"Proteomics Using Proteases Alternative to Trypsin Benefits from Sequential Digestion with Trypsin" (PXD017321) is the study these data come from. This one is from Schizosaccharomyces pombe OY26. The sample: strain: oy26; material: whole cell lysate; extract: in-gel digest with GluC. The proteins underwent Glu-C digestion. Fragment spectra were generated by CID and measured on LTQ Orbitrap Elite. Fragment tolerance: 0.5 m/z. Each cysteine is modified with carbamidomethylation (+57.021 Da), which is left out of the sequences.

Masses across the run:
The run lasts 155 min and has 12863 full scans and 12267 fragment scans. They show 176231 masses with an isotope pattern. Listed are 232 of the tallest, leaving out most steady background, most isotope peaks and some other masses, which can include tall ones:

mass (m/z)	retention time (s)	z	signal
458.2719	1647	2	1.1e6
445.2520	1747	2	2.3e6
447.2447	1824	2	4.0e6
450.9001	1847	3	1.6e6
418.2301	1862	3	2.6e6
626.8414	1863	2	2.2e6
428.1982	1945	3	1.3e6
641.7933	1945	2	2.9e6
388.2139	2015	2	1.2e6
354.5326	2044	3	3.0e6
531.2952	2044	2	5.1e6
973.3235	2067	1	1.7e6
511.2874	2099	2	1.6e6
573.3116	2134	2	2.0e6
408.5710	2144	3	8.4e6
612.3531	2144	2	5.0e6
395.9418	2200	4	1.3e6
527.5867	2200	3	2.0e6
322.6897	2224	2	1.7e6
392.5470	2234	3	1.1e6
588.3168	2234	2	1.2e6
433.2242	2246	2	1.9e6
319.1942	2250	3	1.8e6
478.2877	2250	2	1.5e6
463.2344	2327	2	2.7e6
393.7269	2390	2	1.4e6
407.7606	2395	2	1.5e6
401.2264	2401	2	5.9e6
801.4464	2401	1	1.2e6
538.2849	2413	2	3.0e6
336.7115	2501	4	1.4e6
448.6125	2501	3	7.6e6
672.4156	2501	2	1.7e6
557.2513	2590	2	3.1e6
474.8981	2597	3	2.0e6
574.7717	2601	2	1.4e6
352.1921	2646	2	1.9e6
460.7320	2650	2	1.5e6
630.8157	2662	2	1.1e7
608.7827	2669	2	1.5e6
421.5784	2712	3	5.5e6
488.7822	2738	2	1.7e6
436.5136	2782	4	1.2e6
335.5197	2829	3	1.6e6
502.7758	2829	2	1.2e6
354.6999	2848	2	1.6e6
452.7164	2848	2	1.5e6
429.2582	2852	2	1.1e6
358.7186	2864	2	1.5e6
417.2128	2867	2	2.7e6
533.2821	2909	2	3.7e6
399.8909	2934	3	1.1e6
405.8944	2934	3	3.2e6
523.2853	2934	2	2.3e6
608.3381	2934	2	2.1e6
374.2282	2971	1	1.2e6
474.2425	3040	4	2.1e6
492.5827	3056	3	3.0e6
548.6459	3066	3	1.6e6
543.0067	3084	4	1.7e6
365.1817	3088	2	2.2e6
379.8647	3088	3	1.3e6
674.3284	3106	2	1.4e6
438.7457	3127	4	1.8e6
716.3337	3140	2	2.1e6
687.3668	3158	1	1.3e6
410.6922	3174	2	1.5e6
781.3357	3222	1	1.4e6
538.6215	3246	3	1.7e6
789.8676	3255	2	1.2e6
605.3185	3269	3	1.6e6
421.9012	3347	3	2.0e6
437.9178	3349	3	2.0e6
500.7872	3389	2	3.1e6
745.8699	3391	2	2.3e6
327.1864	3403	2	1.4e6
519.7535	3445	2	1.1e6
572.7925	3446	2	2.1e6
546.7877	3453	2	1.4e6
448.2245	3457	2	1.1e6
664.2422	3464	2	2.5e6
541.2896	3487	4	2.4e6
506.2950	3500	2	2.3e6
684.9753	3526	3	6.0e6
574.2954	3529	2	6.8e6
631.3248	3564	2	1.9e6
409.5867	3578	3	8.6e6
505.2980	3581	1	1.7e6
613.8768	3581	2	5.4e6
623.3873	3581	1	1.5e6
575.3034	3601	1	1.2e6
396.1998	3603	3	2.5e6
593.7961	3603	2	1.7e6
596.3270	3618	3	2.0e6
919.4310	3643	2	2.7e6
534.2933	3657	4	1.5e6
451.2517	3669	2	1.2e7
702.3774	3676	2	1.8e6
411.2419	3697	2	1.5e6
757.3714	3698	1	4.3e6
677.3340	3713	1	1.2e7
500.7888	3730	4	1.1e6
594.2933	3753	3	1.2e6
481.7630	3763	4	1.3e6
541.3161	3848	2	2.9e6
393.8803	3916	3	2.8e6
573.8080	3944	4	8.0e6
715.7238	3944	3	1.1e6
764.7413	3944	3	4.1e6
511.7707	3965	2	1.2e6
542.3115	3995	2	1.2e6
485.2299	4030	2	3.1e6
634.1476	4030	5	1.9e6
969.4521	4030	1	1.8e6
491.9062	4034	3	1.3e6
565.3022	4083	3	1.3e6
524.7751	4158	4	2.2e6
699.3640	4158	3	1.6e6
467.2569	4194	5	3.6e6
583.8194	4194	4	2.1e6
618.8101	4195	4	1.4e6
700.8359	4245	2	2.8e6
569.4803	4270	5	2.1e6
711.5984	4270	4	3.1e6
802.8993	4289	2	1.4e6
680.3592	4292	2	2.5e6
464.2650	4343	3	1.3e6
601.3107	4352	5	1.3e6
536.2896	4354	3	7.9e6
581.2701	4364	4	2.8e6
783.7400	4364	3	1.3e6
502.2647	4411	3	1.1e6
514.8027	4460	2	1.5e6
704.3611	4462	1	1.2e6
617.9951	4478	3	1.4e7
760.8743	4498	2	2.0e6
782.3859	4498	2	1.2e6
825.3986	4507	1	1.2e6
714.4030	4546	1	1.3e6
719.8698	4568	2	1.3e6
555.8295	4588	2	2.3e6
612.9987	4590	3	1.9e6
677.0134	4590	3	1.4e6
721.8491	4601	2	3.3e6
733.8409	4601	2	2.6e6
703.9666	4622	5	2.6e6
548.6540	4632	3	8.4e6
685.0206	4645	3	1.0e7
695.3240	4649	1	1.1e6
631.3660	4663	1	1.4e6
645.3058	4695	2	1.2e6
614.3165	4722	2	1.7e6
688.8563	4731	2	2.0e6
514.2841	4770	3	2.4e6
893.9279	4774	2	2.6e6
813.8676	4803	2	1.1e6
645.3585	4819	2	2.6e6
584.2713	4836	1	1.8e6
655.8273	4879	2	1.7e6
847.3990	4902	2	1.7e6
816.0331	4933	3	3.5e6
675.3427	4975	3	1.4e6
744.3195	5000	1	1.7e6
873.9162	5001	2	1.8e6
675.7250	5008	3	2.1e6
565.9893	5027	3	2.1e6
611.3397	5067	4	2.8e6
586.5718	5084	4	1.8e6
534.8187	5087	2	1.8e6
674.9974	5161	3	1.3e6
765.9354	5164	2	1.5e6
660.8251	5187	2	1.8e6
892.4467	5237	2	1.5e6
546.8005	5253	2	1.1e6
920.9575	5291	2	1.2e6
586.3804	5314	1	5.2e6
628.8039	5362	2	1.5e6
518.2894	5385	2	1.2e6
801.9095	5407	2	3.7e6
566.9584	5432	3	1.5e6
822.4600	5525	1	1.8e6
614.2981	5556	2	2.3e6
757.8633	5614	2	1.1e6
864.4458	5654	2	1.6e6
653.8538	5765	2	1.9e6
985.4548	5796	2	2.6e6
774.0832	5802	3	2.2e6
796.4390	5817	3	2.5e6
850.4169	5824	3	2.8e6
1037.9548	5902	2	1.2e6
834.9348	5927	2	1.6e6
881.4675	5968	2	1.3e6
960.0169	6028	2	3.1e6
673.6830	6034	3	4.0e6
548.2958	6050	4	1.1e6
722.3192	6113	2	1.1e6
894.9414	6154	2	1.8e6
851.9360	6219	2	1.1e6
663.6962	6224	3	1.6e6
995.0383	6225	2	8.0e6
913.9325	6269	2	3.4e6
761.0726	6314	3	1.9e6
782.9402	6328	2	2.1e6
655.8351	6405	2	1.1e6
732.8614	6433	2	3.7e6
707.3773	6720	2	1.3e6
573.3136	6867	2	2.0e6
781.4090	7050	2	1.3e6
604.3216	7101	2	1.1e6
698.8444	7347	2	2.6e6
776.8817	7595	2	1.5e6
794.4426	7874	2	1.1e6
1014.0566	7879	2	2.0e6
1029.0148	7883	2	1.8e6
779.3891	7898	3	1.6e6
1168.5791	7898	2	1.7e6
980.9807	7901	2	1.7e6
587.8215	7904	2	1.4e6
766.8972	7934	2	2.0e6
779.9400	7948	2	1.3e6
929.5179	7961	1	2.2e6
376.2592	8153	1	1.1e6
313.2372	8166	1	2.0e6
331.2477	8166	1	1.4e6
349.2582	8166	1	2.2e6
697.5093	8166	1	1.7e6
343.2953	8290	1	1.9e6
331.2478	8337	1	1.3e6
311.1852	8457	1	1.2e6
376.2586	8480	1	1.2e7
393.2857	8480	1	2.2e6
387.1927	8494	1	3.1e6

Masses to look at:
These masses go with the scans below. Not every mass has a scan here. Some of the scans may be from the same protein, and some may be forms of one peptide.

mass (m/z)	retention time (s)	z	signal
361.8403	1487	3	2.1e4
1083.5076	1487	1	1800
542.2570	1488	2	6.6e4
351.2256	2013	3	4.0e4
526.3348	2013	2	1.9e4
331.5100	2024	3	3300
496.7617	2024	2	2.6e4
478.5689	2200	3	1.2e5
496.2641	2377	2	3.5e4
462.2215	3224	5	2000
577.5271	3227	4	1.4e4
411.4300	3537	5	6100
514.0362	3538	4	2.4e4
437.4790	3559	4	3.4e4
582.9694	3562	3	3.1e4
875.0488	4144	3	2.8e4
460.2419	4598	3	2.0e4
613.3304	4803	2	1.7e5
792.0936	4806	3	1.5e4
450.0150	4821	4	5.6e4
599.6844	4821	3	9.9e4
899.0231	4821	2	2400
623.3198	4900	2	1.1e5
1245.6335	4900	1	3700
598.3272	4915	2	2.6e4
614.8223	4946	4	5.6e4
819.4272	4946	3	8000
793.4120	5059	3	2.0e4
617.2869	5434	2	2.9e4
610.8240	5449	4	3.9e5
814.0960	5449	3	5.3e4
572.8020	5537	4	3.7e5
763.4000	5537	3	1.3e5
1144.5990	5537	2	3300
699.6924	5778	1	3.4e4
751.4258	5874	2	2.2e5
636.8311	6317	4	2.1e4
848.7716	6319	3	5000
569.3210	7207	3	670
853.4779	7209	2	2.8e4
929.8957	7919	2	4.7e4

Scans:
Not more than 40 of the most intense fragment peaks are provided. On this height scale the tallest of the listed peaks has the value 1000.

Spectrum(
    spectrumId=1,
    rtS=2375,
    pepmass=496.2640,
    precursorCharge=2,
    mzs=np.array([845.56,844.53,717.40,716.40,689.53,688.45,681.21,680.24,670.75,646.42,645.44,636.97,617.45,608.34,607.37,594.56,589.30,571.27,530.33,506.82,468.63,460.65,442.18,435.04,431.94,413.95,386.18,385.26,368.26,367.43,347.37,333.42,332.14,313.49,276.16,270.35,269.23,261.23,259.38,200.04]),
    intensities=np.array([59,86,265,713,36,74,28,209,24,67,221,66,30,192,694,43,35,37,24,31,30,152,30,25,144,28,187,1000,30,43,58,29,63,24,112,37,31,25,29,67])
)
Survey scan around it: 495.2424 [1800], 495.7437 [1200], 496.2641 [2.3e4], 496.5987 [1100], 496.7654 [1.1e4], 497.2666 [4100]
Annotated peaks:
- y2, 276.16
- y3, 347.37
- y5, 607.37
- b2, 270.35
- b3, 385.26
- b5, 645.44
- b6, 716.40
- b7, 844.53
- y5-H2O, 589.30
- a6, 688.45
- b3 M+1, 386.18
- y5 M+1, 608.34
- b5 M+1, 646.42
- b6 M+1, 717.40
- b7 M+1, 845.56
Possible peptides:
- RLDPYAKE (99%)
Source protein: Protein MIX23 (cid2, O74982)

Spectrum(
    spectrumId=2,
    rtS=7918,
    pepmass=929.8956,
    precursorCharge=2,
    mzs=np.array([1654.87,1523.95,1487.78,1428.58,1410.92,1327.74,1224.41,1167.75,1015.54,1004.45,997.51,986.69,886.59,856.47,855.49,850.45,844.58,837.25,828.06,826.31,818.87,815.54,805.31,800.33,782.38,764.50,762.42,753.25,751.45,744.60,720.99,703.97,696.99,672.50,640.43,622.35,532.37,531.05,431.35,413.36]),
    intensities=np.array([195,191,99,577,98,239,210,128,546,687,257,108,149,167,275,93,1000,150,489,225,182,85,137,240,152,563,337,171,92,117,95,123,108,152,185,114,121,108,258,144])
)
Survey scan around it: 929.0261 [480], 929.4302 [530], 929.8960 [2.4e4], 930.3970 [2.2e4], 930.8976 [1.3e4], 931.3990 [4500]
Annotated peaks:
- y9, 844.58
- y10, 1004.45
- y11, 1167.75
- y12, 1327.74
- b5, 532.37
- b7, 855.49
- b8, 1015.54
- b15, 1654.87
- y7-H2O, 672.50
- b8-H2O, 997.51
- b4-H2O or y4-H2O, 413.36
- b4 or y4, 431.35
- y13 or b13, 1428.58
- b7 M+1, 856.47
Possible peptides:
- (ac)-SSTLTCYCPGDGSLLGE (90%)
Source protein: Putative aldehyde dehydrogenase-like protein C21C3 (SPBC21C3.15c, Q9P7K9)

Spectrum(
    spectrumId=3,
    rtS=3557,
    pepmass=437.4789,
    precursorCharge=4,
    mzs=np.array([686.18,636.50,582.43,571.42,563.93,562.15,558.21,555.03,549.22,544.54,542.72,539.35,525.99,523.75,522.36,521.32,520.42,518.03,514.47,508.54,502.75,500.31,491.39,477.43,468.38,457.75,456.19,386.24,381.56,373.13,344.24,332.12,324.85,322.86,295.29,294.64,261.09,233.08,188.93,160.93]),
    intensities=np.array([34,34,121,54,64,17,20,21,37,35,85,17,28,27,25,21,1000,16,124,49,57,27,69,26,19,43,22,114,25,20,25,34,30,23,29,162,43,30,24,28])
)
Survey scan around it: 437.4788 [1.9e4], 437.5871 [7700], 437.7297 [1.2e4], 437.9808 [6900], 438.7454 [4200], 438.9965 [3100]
Annotated peaks:
- y5 2+, 294.64
- y9 2+, 522.36
- y10 3+, 386.24
- y11 2+, 636.50
- y14 3+, 520.42
- y4-NH3, 500.31
Possible peptides:
- GMSTVDLPKDDAKLKE (98%)
Source protein: NAD-dependent malic enzyme (mae2, P40375)

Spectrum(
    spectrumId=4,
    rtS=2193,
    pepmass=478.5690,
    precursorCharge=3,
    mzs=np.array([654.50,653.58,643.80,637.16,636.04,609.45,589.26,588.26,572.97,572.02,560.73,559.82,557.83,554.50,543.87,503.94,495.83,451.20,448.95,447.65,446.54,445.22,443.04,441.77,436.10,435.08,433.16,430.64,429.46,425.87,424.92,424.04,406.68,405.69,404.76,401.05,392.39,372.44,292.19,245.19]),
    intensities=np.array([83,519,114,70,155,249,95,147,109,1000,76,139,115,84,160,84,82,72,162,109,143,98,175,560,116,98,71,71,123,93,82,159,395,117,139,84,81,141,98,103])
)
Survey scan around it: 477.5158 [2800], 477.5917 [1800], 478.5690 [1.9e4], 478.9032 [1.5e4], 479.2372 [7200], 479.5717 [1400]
Annotated peaks: none
Possible peptides: no peptide assigned

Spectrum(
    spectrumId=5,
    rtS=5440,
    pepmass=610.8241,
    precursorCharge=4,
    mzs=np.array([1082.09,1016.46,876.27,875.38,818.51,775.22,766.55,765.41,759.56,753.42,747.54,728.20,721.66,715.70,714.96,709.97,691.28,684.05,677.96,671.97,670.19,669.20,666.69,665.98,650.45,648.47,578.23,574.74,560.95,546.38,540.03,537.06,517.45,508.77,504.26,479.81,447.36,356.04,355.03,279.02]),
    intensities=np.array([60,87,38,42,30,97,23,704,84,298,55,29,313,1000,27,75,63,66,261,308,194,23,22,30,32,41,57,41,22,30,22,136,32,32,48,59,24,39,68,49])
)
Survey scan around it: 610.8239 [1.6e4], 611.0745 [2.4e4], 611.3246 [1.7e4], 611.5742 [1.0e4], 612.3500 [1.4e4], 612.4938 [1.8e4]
Annotated peaks:
- y2, 279.02
- y6, 691.28
- b11 2+, 670.19
- b13 2+, 775.22
- b14 2+, 818.51
- b19 3+, 721.66
- b20 3+, 765.41
- b18-H2O 3+, 677.96
- b20-NH3 3+ or b20-H2O 3+, 759.56
- b18-H2O 2+ or b18-NH3 2+, 1016.46
Possible peptides:
- MSKHVERPIIFPISNPTTLME (90%)
Source protein: NAD-dependent malic enzyme (mae2, P40375)

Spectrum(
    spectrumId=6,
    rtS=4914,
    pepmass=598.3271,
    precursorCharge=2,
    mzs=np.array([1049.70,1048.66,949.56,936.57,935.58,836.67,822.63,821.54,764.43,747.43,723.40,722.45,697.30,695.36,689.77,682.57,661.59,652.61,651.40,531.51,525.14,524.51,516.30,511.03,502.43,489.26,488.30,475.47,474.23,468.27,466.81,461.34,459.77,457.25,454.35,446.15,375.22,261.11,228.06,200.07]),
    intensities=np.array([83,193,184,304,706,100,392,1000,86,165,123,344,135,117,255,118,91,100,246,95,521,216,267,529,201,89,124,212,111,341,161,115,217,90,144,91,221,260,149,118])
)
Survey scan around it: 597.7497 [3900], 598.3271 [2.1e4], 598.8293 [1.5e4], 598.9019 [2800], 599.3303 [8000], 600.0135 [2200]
Annotated peaks:
- y3, 375.22
- y4, 474.23
- y8, 935.58
- b4, 488.30
- b5, 651.40
- b6, 722.45
- b7, 821.54
- y4-NH3, 457.25
- y2 or b2, 261.11
- y8 2+ or b8 2+, 468.27
- y9 2+ or b9 2+, 525.14
- y9 or b9, 1048.66
- b6 M+1, 723.40
- b7 M+1, 822.63
- y8 M+1, 936.57
Possible peptides:
- FLRAYAVNLE (99%)
Source protein: Diphthine methyl ester synthase (dph5, O74898)

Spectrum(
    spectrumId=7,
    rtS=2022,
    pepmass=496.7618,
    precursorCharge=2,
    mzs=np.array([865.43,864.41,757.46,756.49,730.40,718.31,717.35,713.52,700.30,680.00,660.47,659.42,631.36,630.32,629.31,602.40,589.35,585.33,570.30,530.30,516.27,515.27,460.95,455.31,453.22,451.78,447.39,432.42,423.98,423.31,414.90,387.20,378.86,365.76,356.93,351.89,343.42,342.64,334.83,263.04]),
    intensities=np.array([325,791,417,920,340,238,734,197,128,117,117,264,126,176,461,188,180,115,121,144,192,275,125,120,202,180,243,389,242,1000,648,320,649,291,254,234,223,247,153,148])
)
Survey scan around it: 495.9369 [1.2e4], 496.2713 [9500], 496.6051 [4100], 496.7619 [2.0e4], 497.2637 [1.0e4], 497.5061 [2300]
Annotated peaks:
- y2, 263.04
- y5, 589.35
- y6, 717.35
- y7, 864.41
- b6, 730.40
- b7 2+, 423.31
- y6-NH3, 700.30
- b3-NH3, 387.20
- y6 M+1, 718.31
- y7 M+1, 865.43
Possible peptides:
- KFQRAVDE (98%)
Source protein: DNA-directed RNA polymerase I subunit rpa1 (rpa1, P15398)

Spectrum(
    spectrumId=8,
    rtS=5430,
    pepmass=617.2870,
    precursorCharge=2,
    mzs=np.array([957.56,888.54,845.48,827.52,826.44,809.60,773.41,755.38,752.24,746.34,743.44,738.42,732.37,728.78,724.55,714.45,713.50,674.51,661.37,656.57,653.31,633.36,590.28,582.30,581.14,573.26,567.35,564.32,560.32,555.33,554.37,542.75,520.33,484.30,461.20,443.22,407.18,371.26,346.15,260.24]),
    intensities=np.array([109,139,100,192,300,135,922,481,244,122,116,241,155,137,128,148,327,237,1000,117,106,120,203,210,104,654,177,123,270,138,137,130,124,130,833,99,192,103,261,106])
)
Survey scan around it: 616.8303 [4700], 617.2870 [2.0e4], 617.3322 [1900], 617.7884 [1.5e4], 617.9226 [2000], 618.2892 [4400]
Annotated peaks:
- y3, 346.15
- y4, 461.20
- y5, 560.32
- y6, 661.37
- y7, 732.37
- y8, 845.48
- b5, 573.26
- b7, 773.41
- b8, 888.54
- y4-H2O, 443.22
- b3-H2O, 371.26
- b4-H2O, 484.30
- b5-H2O, 555.33
- b7-H2O, 755.38
Possible peptides:
- ECVLATVDPTE (99%)
Source protein: Mitochondrial protein import protein mas5 (mas5, O74752)

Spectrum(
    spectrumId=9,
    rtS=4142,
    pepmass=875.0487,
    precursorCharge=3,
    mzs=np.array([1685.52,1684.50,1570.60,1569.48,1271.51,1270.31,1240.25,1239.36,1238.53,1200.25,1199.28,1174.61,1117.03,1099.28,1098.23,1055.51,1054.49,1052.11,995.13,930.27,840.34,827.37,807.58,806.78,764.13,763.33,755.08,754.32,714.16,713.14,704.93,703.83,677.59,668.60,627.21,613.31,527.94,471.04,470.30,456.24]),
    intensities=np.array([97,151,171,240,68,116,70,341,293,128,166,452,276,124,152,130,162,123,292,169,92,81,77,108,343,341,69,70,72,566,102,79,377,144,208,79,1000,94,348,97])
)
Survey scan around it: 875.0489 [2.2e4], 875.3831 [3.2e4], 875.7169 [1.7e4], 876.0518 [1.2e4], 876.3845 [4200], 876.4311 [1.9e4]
Annotated peaks:
- y9, 1098.23
- y10, 1199.28
- y11, 1270.31
- y14, 1569.48
- y15, 1684.50
- b7, 840.34
- b8 2+, 470.30
- b9, 1054.49
- b9 2+, 527.94
- b11 2+, 627.21
- b12 2+, 677.59
- b13 2+, 713.14
- b14 2+, 763.33
- b15 2+, 806.78
- b17 2+, 930.27
- b19 2+, 1052.11
- b22 2+, 1238.53
- b13-H2O 2+, 703.83
- b14-H2O 2+, 754.32
- b12-H2O 2+ or b12-NH3 2+, 668.60
- b9 M+1, 1055.51
- y9 M+1, 1099.28
- y10 M+1, 1200.25
- y11 M+1, 1271.51
- y14 M+1, 1570.60
- y15 M+1, 1685.52
Possible peptides:
- KVRIDNNVDPTTATSMDEDEDEE (99%)
Source protein: Mitochondrial protein import protein mas5 (mas5, O74752)

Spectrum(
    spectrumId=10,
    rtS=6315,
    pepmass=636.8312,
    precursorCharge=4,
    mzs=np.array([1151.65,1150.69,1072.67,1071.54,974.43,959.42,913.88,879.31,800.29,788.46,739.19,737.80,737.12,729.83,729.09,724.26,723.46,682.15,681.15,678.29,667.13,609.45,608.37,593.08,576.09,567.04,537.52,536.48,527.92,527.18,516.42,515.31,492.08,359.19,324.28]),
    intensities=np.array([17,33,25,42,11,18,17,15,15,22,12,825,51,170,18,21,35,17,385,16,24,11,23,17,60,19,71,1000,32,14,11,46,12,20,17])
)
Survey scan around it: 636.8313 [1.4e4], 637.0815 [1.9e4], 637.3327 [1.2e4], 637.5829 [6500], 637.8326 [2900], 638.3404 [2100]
Annotated peaks:
- y4, 515.31
- y6, 788.46
- y9, 1071.54
- y9 2+, 536.48
- b9, 1150.69
- b9 2+, 576.09
- b11 2+, 681.15
- b12 2+, 737.80
- b18 3+, 729.83
- y4 M+1, 516.42
- y9 M+1, 1072.67
- b9 M+1, 1151.65
Possible peptides:
- HLDDRWLTIPIIPGECIRPNE (90%)
Source protein: Mitochondrial protein import protein mas5 (mas5, O74752)

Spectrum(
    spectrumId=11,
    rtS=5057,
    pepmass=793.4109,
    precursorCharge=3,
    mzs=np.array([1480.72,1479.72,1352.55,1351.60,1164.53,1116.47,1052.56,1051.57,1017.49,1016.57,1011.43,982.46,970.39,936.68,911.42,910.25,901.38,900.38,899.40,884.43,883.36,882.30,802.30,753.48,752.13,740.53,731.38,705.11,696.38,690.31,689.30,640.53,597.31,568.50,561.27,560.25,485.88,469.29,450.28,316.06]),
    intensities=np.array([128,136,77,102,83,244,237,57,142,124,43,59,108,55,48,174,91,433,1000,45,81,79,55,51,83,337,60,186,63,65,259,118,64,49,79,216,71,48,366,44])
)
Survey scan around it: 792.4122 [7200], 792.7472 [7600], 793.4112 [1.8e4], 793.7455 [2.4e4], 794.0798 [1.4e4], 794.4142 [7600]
Annotated peaks:
- y5, 560.25
- y6, 689.30
- y7, 802.30
- y8, 899.40
- y8 2+, 450.28
- y9, 970.39
- y9 2+, 485.88
- b5, 469.29
- b6, 597.31
- b9, 936.68
- b10, 1051.57
- b11, 1164.53
- b12 2+, 640.53
- b13 2+, 705.11
- b14, 1479.72
- b14 2+, 740.53
- b17 2+, 910.25
- b19 2+, 1016.57
- b21 2+, 1116.47
- b14-H2O 2+, 731.38
- y5 M+1, 561.27
- y6 M+1, 690.31
- y8 M+1, 900.38
- b14 M+1, 1480.72
Possible peptides:
- VGQALKPLEDIDEAPIEGRAQE (99%)
Source protein: DNA-directed RNA polymerase I subunit rpa1 (rpa1, P15398)

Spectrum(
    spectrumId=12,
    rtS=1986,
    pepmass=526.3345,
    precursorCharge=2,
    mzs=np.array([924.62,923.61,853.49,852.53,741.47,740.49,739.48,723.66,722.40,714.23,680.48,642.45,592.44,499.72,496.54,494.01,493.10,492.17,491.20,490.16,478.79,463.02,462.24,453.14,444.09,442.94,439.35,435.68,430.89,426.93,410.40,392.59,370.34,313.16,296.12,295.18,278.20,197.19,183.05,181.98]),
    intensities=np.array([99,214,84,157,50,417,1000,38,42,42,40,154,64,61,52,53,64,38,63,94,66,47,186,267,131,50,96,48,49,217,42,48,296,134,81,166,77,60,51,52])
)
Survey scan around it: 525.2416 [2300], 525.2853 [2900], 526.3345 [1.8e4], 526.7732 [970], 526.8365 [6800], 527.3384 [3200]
Annotated peaks:
- y5, 642.45
- y6, 739.48
- y6 2+, 370.34
- y7, 852.53
- y7 2+, 426.93
- y8, 923.61
- y8 2+, 462.24
- b3, 313.16
- b4, 410.40
- y6-NH3, 722.40
- b3-H2O, 295.18
- y6 M+1, 740.49
- y7 M+1, 853.49
- y8 M+1, 924.62
Possible peptides:
- KALPPRKIE (99%)
Source protein: Mitochondrial protein import protein mas5 (mas5, O74752)

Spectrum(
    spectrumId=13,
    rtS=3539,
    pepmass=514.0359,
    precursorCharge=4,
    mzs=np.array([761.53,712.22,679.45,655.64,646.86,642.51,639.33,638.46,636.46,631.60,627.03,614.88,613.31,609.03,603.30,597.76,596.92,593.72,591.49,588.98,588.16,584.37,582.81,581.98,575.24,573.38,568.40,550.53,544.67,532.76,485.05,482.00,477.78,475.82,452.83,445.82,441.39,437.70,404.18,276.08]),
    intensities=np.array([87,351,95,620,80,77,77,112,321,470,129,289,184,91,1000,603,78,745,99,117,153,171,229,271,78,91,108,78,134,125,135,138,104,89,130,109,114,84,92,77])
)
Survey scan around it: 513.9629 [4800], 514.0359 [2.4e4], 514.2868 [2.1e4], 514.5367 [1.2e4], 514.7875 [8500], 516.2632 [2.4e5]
Annotated peaks:
- y5, 584.37
- y11 2+, 655.64
- y12 2+, 712.22
- y13 2+, 761.53
- y16 3+, 593.72
- b2, 276.08
- b4, 404.18
- b17 3+, 636.46
- b16 3+ or a6, 603.30
- b6-H2O or b11-H2O 2+, 613.31
Possible peptides:
- CDGAKVISQRKILTVHVE (95%)
Source protein: Mitochondrial protein import protein mas5 (mas5, O74752)

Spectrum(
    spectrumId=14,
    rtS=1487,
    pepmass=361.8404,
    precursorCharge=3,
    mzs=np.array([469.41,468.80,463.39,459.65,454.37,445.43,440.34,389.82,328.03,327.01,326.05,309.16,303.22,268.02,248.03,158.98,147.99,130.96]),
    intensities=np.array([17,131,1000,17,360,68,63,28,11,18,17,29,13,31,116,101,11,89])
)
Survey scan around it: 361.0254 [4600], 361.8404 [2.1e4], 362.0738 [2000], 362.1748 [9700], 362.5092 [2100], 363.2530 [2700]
Annotated peaks:
- y8 2+, 463.39
- y8 3+, 309.16
- b2, 158.98
- b9 2+, 468.80
- y8-H2O 2+, 454.37
- a2 or y1-NH3, 130.96
Possible peptides:
- SAPKNAHTEE (60%)
Source protein: Mitochondrial protein import protein mas5 (mas5, O74752), if the peptide is right

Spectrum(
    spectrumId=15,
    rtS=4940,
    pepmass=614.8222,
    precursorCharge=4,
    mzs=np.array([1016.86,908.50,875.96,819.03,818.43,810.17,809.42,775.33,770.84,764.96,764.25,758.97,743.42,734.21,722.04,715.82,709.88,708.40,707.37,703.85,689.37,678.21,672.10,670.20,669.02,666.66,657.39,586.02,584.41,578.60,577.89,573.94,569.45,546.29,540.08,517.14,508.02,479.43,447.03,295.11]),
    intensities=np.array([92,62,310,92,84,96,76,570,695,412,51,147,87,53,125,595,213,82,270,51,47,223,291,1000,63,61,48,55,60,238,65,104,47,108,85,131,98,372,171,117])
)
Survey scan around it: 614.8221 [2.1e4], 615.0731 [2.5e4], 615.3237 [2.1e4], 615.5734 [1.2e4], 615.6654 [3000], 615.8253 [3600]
Against scan 5, the neutral mass is about 15.99 Da heavier. Shared peaks include that scan's b11 2+, b13 2+ and b14 2+. Shifted by that mass, divided by the ion's charge: scan 5's b20 3+ to 770.84, y2 to 295.11, y6 to 707.37.
Annotated peaks:
- y2, 295.11
- y6, 707.37
- y8, 908.50
- b11 2+, 670.20
- b11 3+, 447.03
- b12 3+, 479.43
- b13 2+, 775.33
- b13 3+, 517.14
- b14 2+, 818.43
- b14 3+, 546.29
- b15 2+, 875.96
- b20 3+, 770.84
- y6-H2O, 689.37
- b14-H2O 2+, 809.42
- b12-NH3 2+ or b12-H2O 2+, 709.88
- y6 M+1, 708.40
Possible peptides:
- MSKHVERPIIFPISNPTTLM(ox)E (90%)
Source protein: NAD-dependent malic enzyme (mae2, P40375)

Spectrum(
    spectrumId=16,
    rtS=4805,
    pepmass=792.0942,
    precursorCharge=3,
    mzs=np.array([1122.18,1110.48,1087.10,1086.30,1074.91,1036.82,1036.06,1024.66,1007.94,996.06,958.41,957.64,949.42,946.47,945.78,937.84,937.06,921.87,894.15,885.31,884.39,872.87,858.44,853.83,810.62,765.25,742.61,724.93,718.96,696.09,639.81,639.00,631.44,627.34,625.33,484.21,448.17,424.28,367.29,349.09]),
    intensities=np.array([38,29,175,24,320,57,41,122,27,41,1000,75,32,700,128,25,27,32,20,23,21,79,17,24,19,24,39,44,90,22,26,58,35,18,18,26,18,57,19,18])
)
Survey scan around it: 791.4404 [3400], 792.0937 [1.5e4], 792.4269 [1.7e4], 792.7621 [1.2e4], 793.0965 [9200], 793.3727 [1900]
Annotated peaks: none
Possible peptides: unknown

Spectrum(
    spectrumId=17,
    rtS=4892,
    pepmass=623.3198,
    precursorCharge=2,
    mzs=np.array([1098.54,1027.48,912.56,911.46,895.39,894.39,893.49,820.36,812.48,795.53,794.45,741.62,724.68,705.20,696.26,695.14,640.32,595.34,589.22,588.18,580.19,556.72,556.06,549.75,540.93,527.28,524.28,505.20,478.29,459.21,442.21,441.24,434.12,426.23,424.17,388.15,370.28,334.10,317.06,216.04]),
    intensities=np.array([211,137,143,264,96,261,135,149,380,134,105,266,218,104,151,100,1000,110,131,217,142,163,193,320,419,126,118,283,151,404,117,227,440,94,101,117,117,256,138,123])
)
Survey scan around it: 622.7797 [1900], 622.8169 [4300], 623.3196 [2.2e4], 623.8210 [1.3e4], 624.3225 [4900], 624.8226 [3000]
Annotated peaks:
- y4, 434.12
- y5, 505.20
- y7, 705.20
- y8, 820.36
- b4, 426.23
- b6, 640.32
- b8, 812.48
- b10, 1027.48
- b11, 1098.54
- y6-H2O, 588.18
- b5-NH3, 524.28
- b8-H2O, 794.45
Possible peptides:
- VLNVDVTASQAE (99%)
Source protein: Mitochondrial protein import protein mas5 (mas5, O74752)

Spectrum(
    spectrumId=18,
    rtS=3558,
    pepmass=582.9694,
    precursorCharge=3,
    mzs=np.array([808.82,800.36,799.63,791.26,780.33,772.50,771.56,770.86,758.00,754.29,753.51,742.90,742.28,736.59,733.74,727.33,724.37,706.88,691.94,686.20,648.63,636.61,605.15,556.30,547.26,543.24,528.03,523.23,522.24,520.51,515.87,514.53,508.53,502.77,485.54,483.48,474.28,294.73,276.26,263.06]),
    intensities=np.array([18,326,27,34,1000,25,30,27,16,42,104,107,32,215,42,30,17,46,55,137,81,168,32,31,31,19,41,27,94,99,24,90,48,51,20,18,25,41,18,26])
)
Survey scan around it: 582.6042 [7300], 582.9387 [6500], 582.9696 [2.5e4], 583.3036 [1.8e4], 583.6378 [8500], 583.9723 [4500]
The same neutral mass as scan 3, at another charge and at about the same time. Shared peaks include scan 3's y5 2+, y9 2+, y11 2+ and y14 3+.
Annotated peaks:
- y5 2+, 294.73
- y9 2+, 522.24
- y11 2+, 636.61
- y14 2+, 780.33
- y14 3+, 520.51
- b15 2+, 800.36
- y12 2+ or b7-H2O, 686.20
- y13 2+ or b14 2+, 736.59
Possible peptides:
- GMSTVDLPKDDAKLKE (99%)
Source protein: NAD-dependent malic enzyme (mae2, P40375)

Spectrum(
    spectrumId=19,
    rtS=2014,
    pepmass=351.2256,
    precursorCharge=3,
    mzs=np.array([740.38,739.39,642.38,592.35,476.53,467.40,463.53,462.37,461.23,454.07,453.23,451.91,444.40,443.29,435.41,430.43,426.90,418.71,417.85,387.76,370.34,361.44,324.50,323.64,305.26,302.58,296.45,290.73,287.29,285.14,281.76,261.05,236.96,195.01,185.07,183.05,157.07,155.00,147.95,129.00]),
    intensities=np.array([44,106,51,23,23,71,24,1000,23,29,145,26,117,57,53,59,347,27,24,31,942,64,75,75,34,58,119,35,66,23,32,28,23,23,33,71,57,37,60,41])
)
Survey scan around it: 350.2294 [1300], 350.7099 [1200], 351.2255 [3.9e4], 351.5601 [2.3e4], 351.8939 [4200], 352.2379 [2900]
Same neutral mass as scan 12, at another charge and at about the same time. Shared peaks include that scan's y5, y6, y6 2+, y7 2+ and y8 2+.
Annotated peaks:
- y1, 147.95
- y2, 261.05
- y5, 642.38
- y6, 739.39
- y6 2+, 370.34
- y7 2+, 426.90
- y8 2+, 462.37
- b8 2+ or y8-H2O 2+, 453.23
- y6 M+1, 740.38
Possible peptides:
- KALPPRKIE (99%)
Source protein: Mitochondrial protein import protein mas5 (mas5, O74752)

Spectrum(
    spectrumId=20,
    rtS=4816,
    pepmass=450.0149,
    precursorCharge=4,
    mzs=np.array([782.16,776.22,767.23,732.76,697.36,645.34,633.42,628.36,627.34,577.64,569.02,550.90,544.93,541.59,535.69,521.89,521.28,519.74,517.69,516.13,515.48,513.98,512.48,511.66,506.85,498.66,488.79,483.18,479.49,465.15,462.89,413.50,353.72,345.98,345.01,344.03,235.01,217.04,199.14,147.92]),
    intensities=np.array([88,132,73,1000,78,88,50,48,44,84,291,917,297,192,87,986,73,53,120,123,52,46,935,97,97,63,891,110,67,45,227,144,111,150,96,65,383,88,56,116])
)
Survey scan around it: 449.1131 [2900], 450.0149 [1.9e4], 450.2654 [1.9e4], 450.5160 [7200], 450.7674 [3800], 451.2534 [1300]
Annotated peaks:
- y1, 147.92
- y2, 235.01
- b6 2+, 353.72
- b8 2+, 462.89
- b9 2+, 512.48
- b10 2+, 569.02
- b12 3+, 465.15
- b13 2+, 732.76
- b13 3+, 488.79
- b14 2+, 782.16
- b14 3+, 521.89
- b15 3+, 550.90
- y2-H2O, 217.04
Possible peptides:
- ISRHIVFAVLKQAVSE (99%)
Source protein: NAD-dependent malic enzyme (mae2, P40375)

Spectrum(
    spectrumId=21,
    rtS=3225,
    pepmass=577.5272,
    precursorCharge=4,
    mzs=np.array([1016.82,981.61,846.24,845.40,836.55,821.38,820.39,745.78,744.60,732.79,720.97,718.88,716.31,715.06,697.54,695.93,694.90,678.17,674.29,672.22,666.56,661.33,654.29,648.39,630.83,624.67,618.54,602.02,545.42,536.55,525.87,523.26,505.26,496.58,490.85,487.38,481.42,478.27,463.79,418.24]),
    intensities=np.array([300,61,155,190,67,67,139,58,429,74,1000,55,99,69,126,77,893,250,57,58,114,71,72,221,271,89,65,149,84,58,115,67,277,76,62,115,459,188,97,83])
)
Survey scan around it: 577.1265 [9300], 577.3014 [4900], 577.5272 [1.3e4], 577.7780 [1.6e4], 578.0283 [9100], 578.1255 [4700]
Annotated peaks:
- y4, 418.24
- y5, 505.26
- y6, 618.54
- y8, 820.39
- b7, 836.55
- b11 2+, 666.56
- b12 2+, 694.90
- b12 3+, 463.79
- b13 2+, 744.60
- b14 3+, 525.87
- b15 2+, 845.40
- b16 3+, 602.02
- b17 3+, 630.83
- b19 2+, 1016.82
- b19 3+, 678.17
- b20 3+, 720.97
- y5-H2O, 487.38
- y7-NH3, 716.31
- y8 M+1, 821.38
Possible peptides:
- SKRPHMVYCGDGVSDLSAAKE (99%)
Source protein: Pdp3-interacting factor 1 (ptf1, Q9P6N2)

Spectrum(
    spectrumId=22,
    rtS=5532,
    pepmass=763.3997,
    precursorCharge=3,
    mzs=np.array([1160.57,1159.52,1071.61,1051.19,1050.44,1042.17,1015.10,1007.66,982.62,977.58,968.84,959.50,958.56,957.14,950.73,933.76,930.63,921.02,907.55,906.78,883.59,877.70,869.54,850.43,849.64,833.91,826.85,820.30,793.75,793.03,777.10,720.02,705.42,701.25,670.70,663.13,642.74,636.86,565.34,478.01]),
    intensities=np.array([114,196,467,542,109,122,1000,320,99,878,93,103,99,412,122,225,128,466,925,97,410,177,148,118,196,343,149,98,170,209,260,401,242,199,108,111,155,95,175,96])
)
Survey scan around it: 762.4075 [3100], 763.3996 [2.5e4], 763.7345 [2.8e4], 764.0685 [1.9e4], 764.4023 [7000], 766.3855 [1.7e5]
Annotated peaks:
- y7, 930.63
- y9 2+, 565.34
- y13 2+, 793.03
- y14 2+, 849.64
- y18 2+, 1050.44
- b11, 1159.52
- b11 M+1, 1160.57
Possible peptides:
- GMSTVDLPKDDAKLKEWIIE (90%)
Source protein: NAD-dependent malic enzyme (mae2, P40375)

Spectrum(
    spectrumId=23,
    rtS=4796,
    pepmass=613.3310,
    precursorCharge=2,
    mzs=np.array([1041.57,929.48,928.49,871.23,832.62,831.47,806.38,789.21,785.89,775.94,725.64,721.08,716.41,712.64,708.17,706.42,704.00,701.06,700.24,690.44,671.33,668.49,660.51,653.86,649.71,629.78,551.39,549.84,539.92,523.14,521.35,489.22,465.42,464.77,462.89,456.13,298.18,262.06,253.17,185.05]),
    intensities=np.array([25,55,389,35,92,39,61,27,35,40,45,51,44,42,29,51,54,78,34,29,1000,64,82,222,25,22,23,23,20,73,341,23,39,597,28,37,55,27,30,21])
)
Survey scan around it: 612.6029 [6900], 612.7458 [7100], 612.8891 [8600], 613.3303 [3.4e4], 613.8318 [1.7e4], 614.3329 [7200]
Annotated peaks:
- y4, 489.22
- y6, 716.41
- y7, 831.47
- y8, 928.49
- y8 2+, 464.77
- y9, 1041.57
- y9 2+, 521.35
- b2, 185.05
- b3, 298.18
- y8 M+1, 929.48
Possible peptides:
- ALLPDLNNARE (98%)
Source protein: NAD-dependent malic enzyme (mae2, P40375)

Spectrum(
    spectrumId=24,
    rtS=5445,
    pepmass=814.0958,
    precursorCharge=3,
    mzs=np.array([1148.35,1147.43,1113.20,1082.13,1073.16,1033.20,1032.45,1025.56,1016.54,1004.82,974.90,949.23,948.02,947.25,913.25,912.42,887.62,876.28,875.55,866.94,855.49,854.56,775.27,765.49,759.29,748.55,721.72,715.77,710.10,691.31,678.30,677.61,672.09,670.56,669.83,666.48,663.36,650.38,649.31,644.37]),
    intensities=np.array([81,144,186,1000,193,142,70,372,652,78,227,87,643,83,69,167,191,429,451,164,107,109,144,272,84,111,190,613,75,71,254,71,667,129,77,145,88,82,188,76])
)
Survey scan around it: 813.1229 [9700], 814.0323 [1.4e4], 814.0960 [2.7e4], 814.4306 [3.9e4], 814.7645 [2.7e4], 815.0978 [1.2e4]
Same neutral mass as scan 5, at another charge and at about the same time. The peaks in common include that scan's b11 2+, b13 2+, b19 3+ and y6.
Annotated peaks:
- y6, 691.31
- b11 2+, 669.83
- b13 2+, 775.27
- b15 2+, 875.55
- b17 2+, 974.90
- b19 3+, 721.72
- b20 2+, 1147.43
Possible peptides:
- MSKHVERPIIFPISNPTTLME (90%)
Source protein: NAD-dependent malic enzyme (mae2, P40375)

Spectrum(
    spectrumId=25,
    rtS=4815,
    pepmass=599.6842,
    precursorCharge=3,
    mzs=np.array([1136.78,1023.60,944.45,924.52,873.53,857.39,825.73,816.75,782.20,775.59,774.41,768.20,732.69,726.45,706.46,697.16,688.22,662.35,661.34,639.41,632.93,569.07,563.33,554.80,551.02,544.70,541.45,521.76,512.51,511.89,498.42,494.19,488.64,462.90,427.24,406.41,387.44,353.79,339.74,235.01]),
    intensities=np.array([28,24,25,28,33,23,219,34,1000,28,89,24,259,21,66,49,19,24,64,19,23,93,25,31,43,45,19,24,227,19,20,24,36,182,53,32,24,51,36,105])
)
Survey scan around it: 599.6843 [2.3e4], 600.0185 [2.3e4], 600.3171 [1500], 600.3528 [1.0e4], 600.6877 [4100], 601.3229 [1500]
Same neutral mass as scan 20, in a different charge state and at about the same time. Shared peaks include that scan's b6 2+, b8 2+, b9 2+, b10 2+, b13 2+, b14 2+ and y2.
Annotated peaks:
- y2, 235.01
- y6, 661.34
- y7, 774.41
- y8, 873.53
- y9, 944.45
- b4, 494.19
- b6, 706.46
- b6 2+, 353.79
- b7 2+, 427.24
- b8, 924.52
- b8 2+, 462.90
- b9, 1023.60
- b9 2+, 512.51
- b10, 1136.78
- b10 2+, 569.07
- b11 2+, 632.93
- b12 2+, 697.16
- b13 2+, 732.69
- b14 2+, 782.20
- b15 2+, 825.73
- y6 M+1, 662.35
- y7 M+1, 775.59
Possible peptides:
- ISRHIVFAVLKQAVSE (99%)
Source protein: NAD-dependent malic enzyme (mae2, P40375)

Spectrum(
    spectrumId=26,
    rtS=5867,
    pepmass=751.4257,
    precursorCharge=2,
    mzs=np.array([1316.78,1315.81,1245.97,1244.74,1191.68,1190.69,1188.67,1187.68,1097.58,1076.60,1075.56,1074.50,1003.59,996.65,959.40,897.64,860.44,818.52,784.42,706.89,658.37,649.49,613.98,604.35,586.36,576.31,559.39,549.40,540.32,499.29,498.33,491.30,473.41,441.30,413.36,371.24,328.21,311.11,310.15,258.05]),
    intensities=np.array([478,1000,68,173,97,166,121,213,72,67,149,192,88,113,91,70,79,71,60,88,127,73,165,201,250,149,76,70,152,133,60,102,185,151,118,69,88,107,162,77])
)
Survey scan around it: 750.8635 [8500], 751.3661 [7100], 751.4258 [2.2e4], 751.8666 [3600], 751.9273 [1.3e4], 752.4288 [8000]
Annotated peaks:
- y10, 1003.59
- b4, 371.24
- b5, 499.29
- b8, 784.42
- b9, 897.64
- b10, 996.65
- b11, 1097.58
- b11 2+, 549.40
- b13, 1315.81
- b13 2+, 658.37
- b14 2+, 706.89
- b13-H2O 2+, 649.49
- y12-H2O 2+ or b12-H2O 2+, 613.98
- y12 or b12, 1244.74
- b13 M+1, 1316.78
Possible peptides:
- TGVIKPGMIVTFAPA (90%)
Source protein: Elongation factor 1-alpha-A (tef101, P0CT53) (or a close relative)

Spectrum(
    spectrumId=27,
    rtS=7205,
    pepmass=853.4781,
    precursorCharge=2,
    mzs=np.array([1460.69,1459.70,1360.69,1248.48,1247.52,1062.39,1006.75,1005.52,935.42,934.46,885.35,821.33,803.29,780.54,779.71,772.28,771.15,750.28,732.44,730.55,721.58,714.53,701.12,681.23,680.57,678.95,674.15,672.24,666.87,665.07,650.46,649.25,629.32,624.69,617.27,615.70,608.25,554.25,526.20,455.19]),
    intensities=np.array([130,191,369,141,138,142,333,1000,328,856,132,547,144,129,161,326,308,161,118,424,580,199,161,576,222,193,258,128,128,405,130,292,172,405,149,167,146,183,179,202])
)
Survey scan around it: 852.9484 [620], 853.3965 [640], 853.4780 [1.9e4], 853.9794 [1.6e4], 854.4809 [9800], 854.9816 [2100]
Annotated peaks:
- y8, 772.28
- y9, 885.35
- b6, 649.25
- b7, 750.28
- b8, 821.33
- b9, 934.46
- b10, 1005.52
- b11, 1062.39
- b13, 1247.52
- b13 2+, 624.69
- b14, 1360.69
- b14 2+, 681.23
- b15, 1459.70
- b15 2+, 730.55
- b7-H2O, 732.44
- b8-H2O, 803.29
- b9 M+1, 935.42
- b15 M+1, 1460.69
Possible peptides:
- AHVDLLTALAGGQIVVE (99%)
Source protein: Mitochondrial protein import protein mas5 (mas5, O74752)

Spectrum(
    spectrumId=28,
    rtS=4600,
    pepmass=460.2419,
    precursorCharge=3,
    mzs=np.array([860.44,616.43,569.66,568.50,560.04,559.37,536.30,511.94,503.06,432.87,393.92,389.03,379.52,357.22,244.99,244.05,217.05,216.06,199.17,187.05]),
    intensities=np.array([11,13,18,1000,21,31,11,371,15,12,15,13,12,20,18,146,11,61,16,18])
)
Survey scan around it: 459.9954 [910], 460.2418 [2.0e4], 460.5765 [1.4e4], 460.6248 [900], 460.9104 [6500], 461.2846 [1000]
Annotated peaks:
- y8 2+, 511.94
- y9 2+, 568.50
- b2, 244.05
- y9-H2O 2+, 559.37
- a2, 216.06
Possible peptides:
- GWLSRDQFLKE (99%)
Source protein: Protein MIX23 (cid2, O74982)

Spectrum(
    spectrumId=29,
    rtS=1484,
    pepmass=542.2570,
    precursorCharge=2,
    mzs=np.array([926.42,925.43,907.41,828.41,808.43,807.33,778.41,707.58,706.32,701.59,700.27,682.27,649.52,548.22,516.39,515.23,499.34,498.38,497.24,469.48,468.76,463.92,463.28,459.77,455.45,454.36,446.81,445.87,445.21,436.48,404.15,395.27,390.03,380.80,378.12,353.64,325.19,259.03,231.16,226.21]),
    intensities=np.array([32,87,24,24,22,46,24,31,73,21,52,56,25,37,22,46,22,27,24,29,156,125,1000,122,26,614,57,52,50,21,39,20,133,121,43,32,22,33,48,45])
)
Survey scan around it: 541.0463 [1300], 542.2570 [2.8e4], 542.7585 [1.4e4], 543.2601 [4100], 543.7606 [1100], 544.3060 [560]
Annotated peaks:
- y3, 378.12
- y4, 515.23
- y6, 700.27
- y7, 828.41
- y8, 925.43
- y8 2+, 463.28
- b5, 498.38
- b7, 706.32
- b8, 807.33
- b9 2+, 468.76
- y2-H2O, 259.03
- y4-H2O, 497.24
- y6-H2O, 682.27
- y8-H2O, 907.41
- y8-H2O 2+, 454.36
- b9-H2O 2+, 459.77
- b8 M+1, 808.43
- y8 M+1, 926.42
Possible peptides:
- SAPKNAHTEE (99%)
Source protein: Mitochondrial protein import protein mas5 (mas5, O74752)

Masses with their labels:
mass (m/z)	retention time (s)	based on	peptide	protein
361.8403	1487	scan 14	SAPKNAHTEE (uncertain)	mas5, if the peptide is right
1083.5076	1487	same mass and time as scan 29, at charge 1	SAPKNAHTEE	mas5
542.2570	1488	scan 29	SAPKNAHTEE	mas5
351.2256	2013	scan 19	KALPPRKIE	mas5
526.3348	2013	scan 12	KALPPRKIE	mas5
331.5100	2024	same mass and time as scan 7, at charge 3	KFQRAVDE	rpa1
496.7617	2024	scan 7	KFQRAVDE	rpa1
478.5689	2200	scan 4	no label	-
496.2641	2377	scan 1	RLDPYAKE	cid2
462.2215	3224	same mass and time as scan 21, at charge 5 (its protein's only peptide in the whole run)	SKRPHMVYCGDGVSDLSAAKE	ptf1 (rests on one peptide)
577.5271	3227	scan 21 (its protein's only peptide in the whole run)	SKRPHMVYCGDGVSDLSAAKE	ptf1 (rests on one peptide)
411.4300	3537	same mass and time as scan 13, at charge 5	CDGAKVISQRKILTVHVE	mas5
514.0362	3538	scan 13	CDGAKVISQRKILTVHVE	mas5
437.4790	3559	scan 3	GMSTVDLPKDDAKLKE	mae2
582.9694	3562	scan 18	GMSTVDLPKDDAKLKE	mae2
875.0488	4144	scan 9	KVRIDNNVDPTTATSMDEDEDEE	mas5
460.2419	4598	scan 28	GWLSRDQFLKE	cid2
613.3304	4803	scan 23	ALLPDLNNARE	mae2
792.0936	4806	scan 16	no label	-
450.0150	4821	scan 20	ISRHIVFAVLKQAVSE	mae2
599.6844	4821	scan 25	ISRHIVFAVLKQAVSE	mae2
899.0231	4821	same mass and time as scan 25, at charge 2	ISRHIVFAVLKQAVSE	mae2
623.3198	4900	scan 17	VLNVDVTASQAE	mas5
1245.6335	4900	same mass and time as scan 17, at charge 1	VLNVDVTASQAE	mas5
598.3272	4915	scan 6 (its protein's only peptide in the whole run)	FLRAYAVNLE	dph5 (rests on one peptide)
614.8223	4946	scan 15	MSKHVERPIIFPISNPTTLM(ox)E	mae2
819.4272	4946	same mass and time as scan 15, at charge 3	MSKHVERPIIFPISNPTTLM(ox)E	mae2
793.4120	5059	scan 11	VGQALKPLEDIDEAPIEGRAQE	rpa1
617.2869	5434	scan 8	ECVLATVDPTE	mas5
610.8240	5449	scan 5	MSKHVERPIIFPISNPTTLME	mae2
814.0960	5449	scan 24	MSKHVERPIIFPISNPTTLME	mae2
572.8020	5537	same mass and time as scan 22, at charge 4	GMSTVDLPKDDAKLKEWIIE	mae2
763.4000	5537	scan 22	GMSTVDLPKDDAKLKEWIIE	mae2
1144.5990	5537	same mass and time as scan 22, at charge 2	GMSTVDLPKDDAKLKEWIIE	mae2
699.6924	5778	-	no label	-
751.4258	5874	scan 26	TGVIKPGMIVTFAPA	tef101 (or a close relative)
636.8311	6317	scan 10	HLDDRWLTIPIIPGECIRPNE	mas5
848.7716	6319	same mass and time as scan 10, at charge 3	HLDDRWLTIPIIPGECIRPNE	mas5
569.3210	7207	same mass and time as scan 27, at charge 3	AHVDLLTALAGGQIVVE	mas5
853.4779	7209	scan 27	AHVDLLTALAGGQIVVE	mas5
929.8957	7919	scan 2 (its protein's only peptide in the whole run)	(ac)-SSTLTCYCPGDGSLLGE	SPBC21C3.15c (rests on one peptide)

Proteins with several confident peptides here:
- Scans 1 and 28: 2 peptides of Protein MIX23 (cid2, O74982). These scans cover residues 63-73 and 110-117 of its 167 residues.
- Scans 3, 5, 15, 18, 20, 22, 23, 24 and 25: 5 peptides of NAD-dependent malic enzyme (mae2, P40375). These scans cover residues 405-425 and 508-554 of its 565 residues.
- Scans 7 and 11: 2 peptides of DNA-directed RNA polymerase I subunit rpa1 (rpa1, P15398). These scans cover residues 1140-1147 and 1358-1379 of its 1689 residues.
- Scans 8, 9, 10, 12, 13, 17, 19, 27 and 29: 8 peptides of Mitochondrial protein import protein mas5 (mas5, O74752). These scans cover residues 10-21, 198-215, 264-301 and 345-396 of its 407 residues. Scan 14 may belong here too.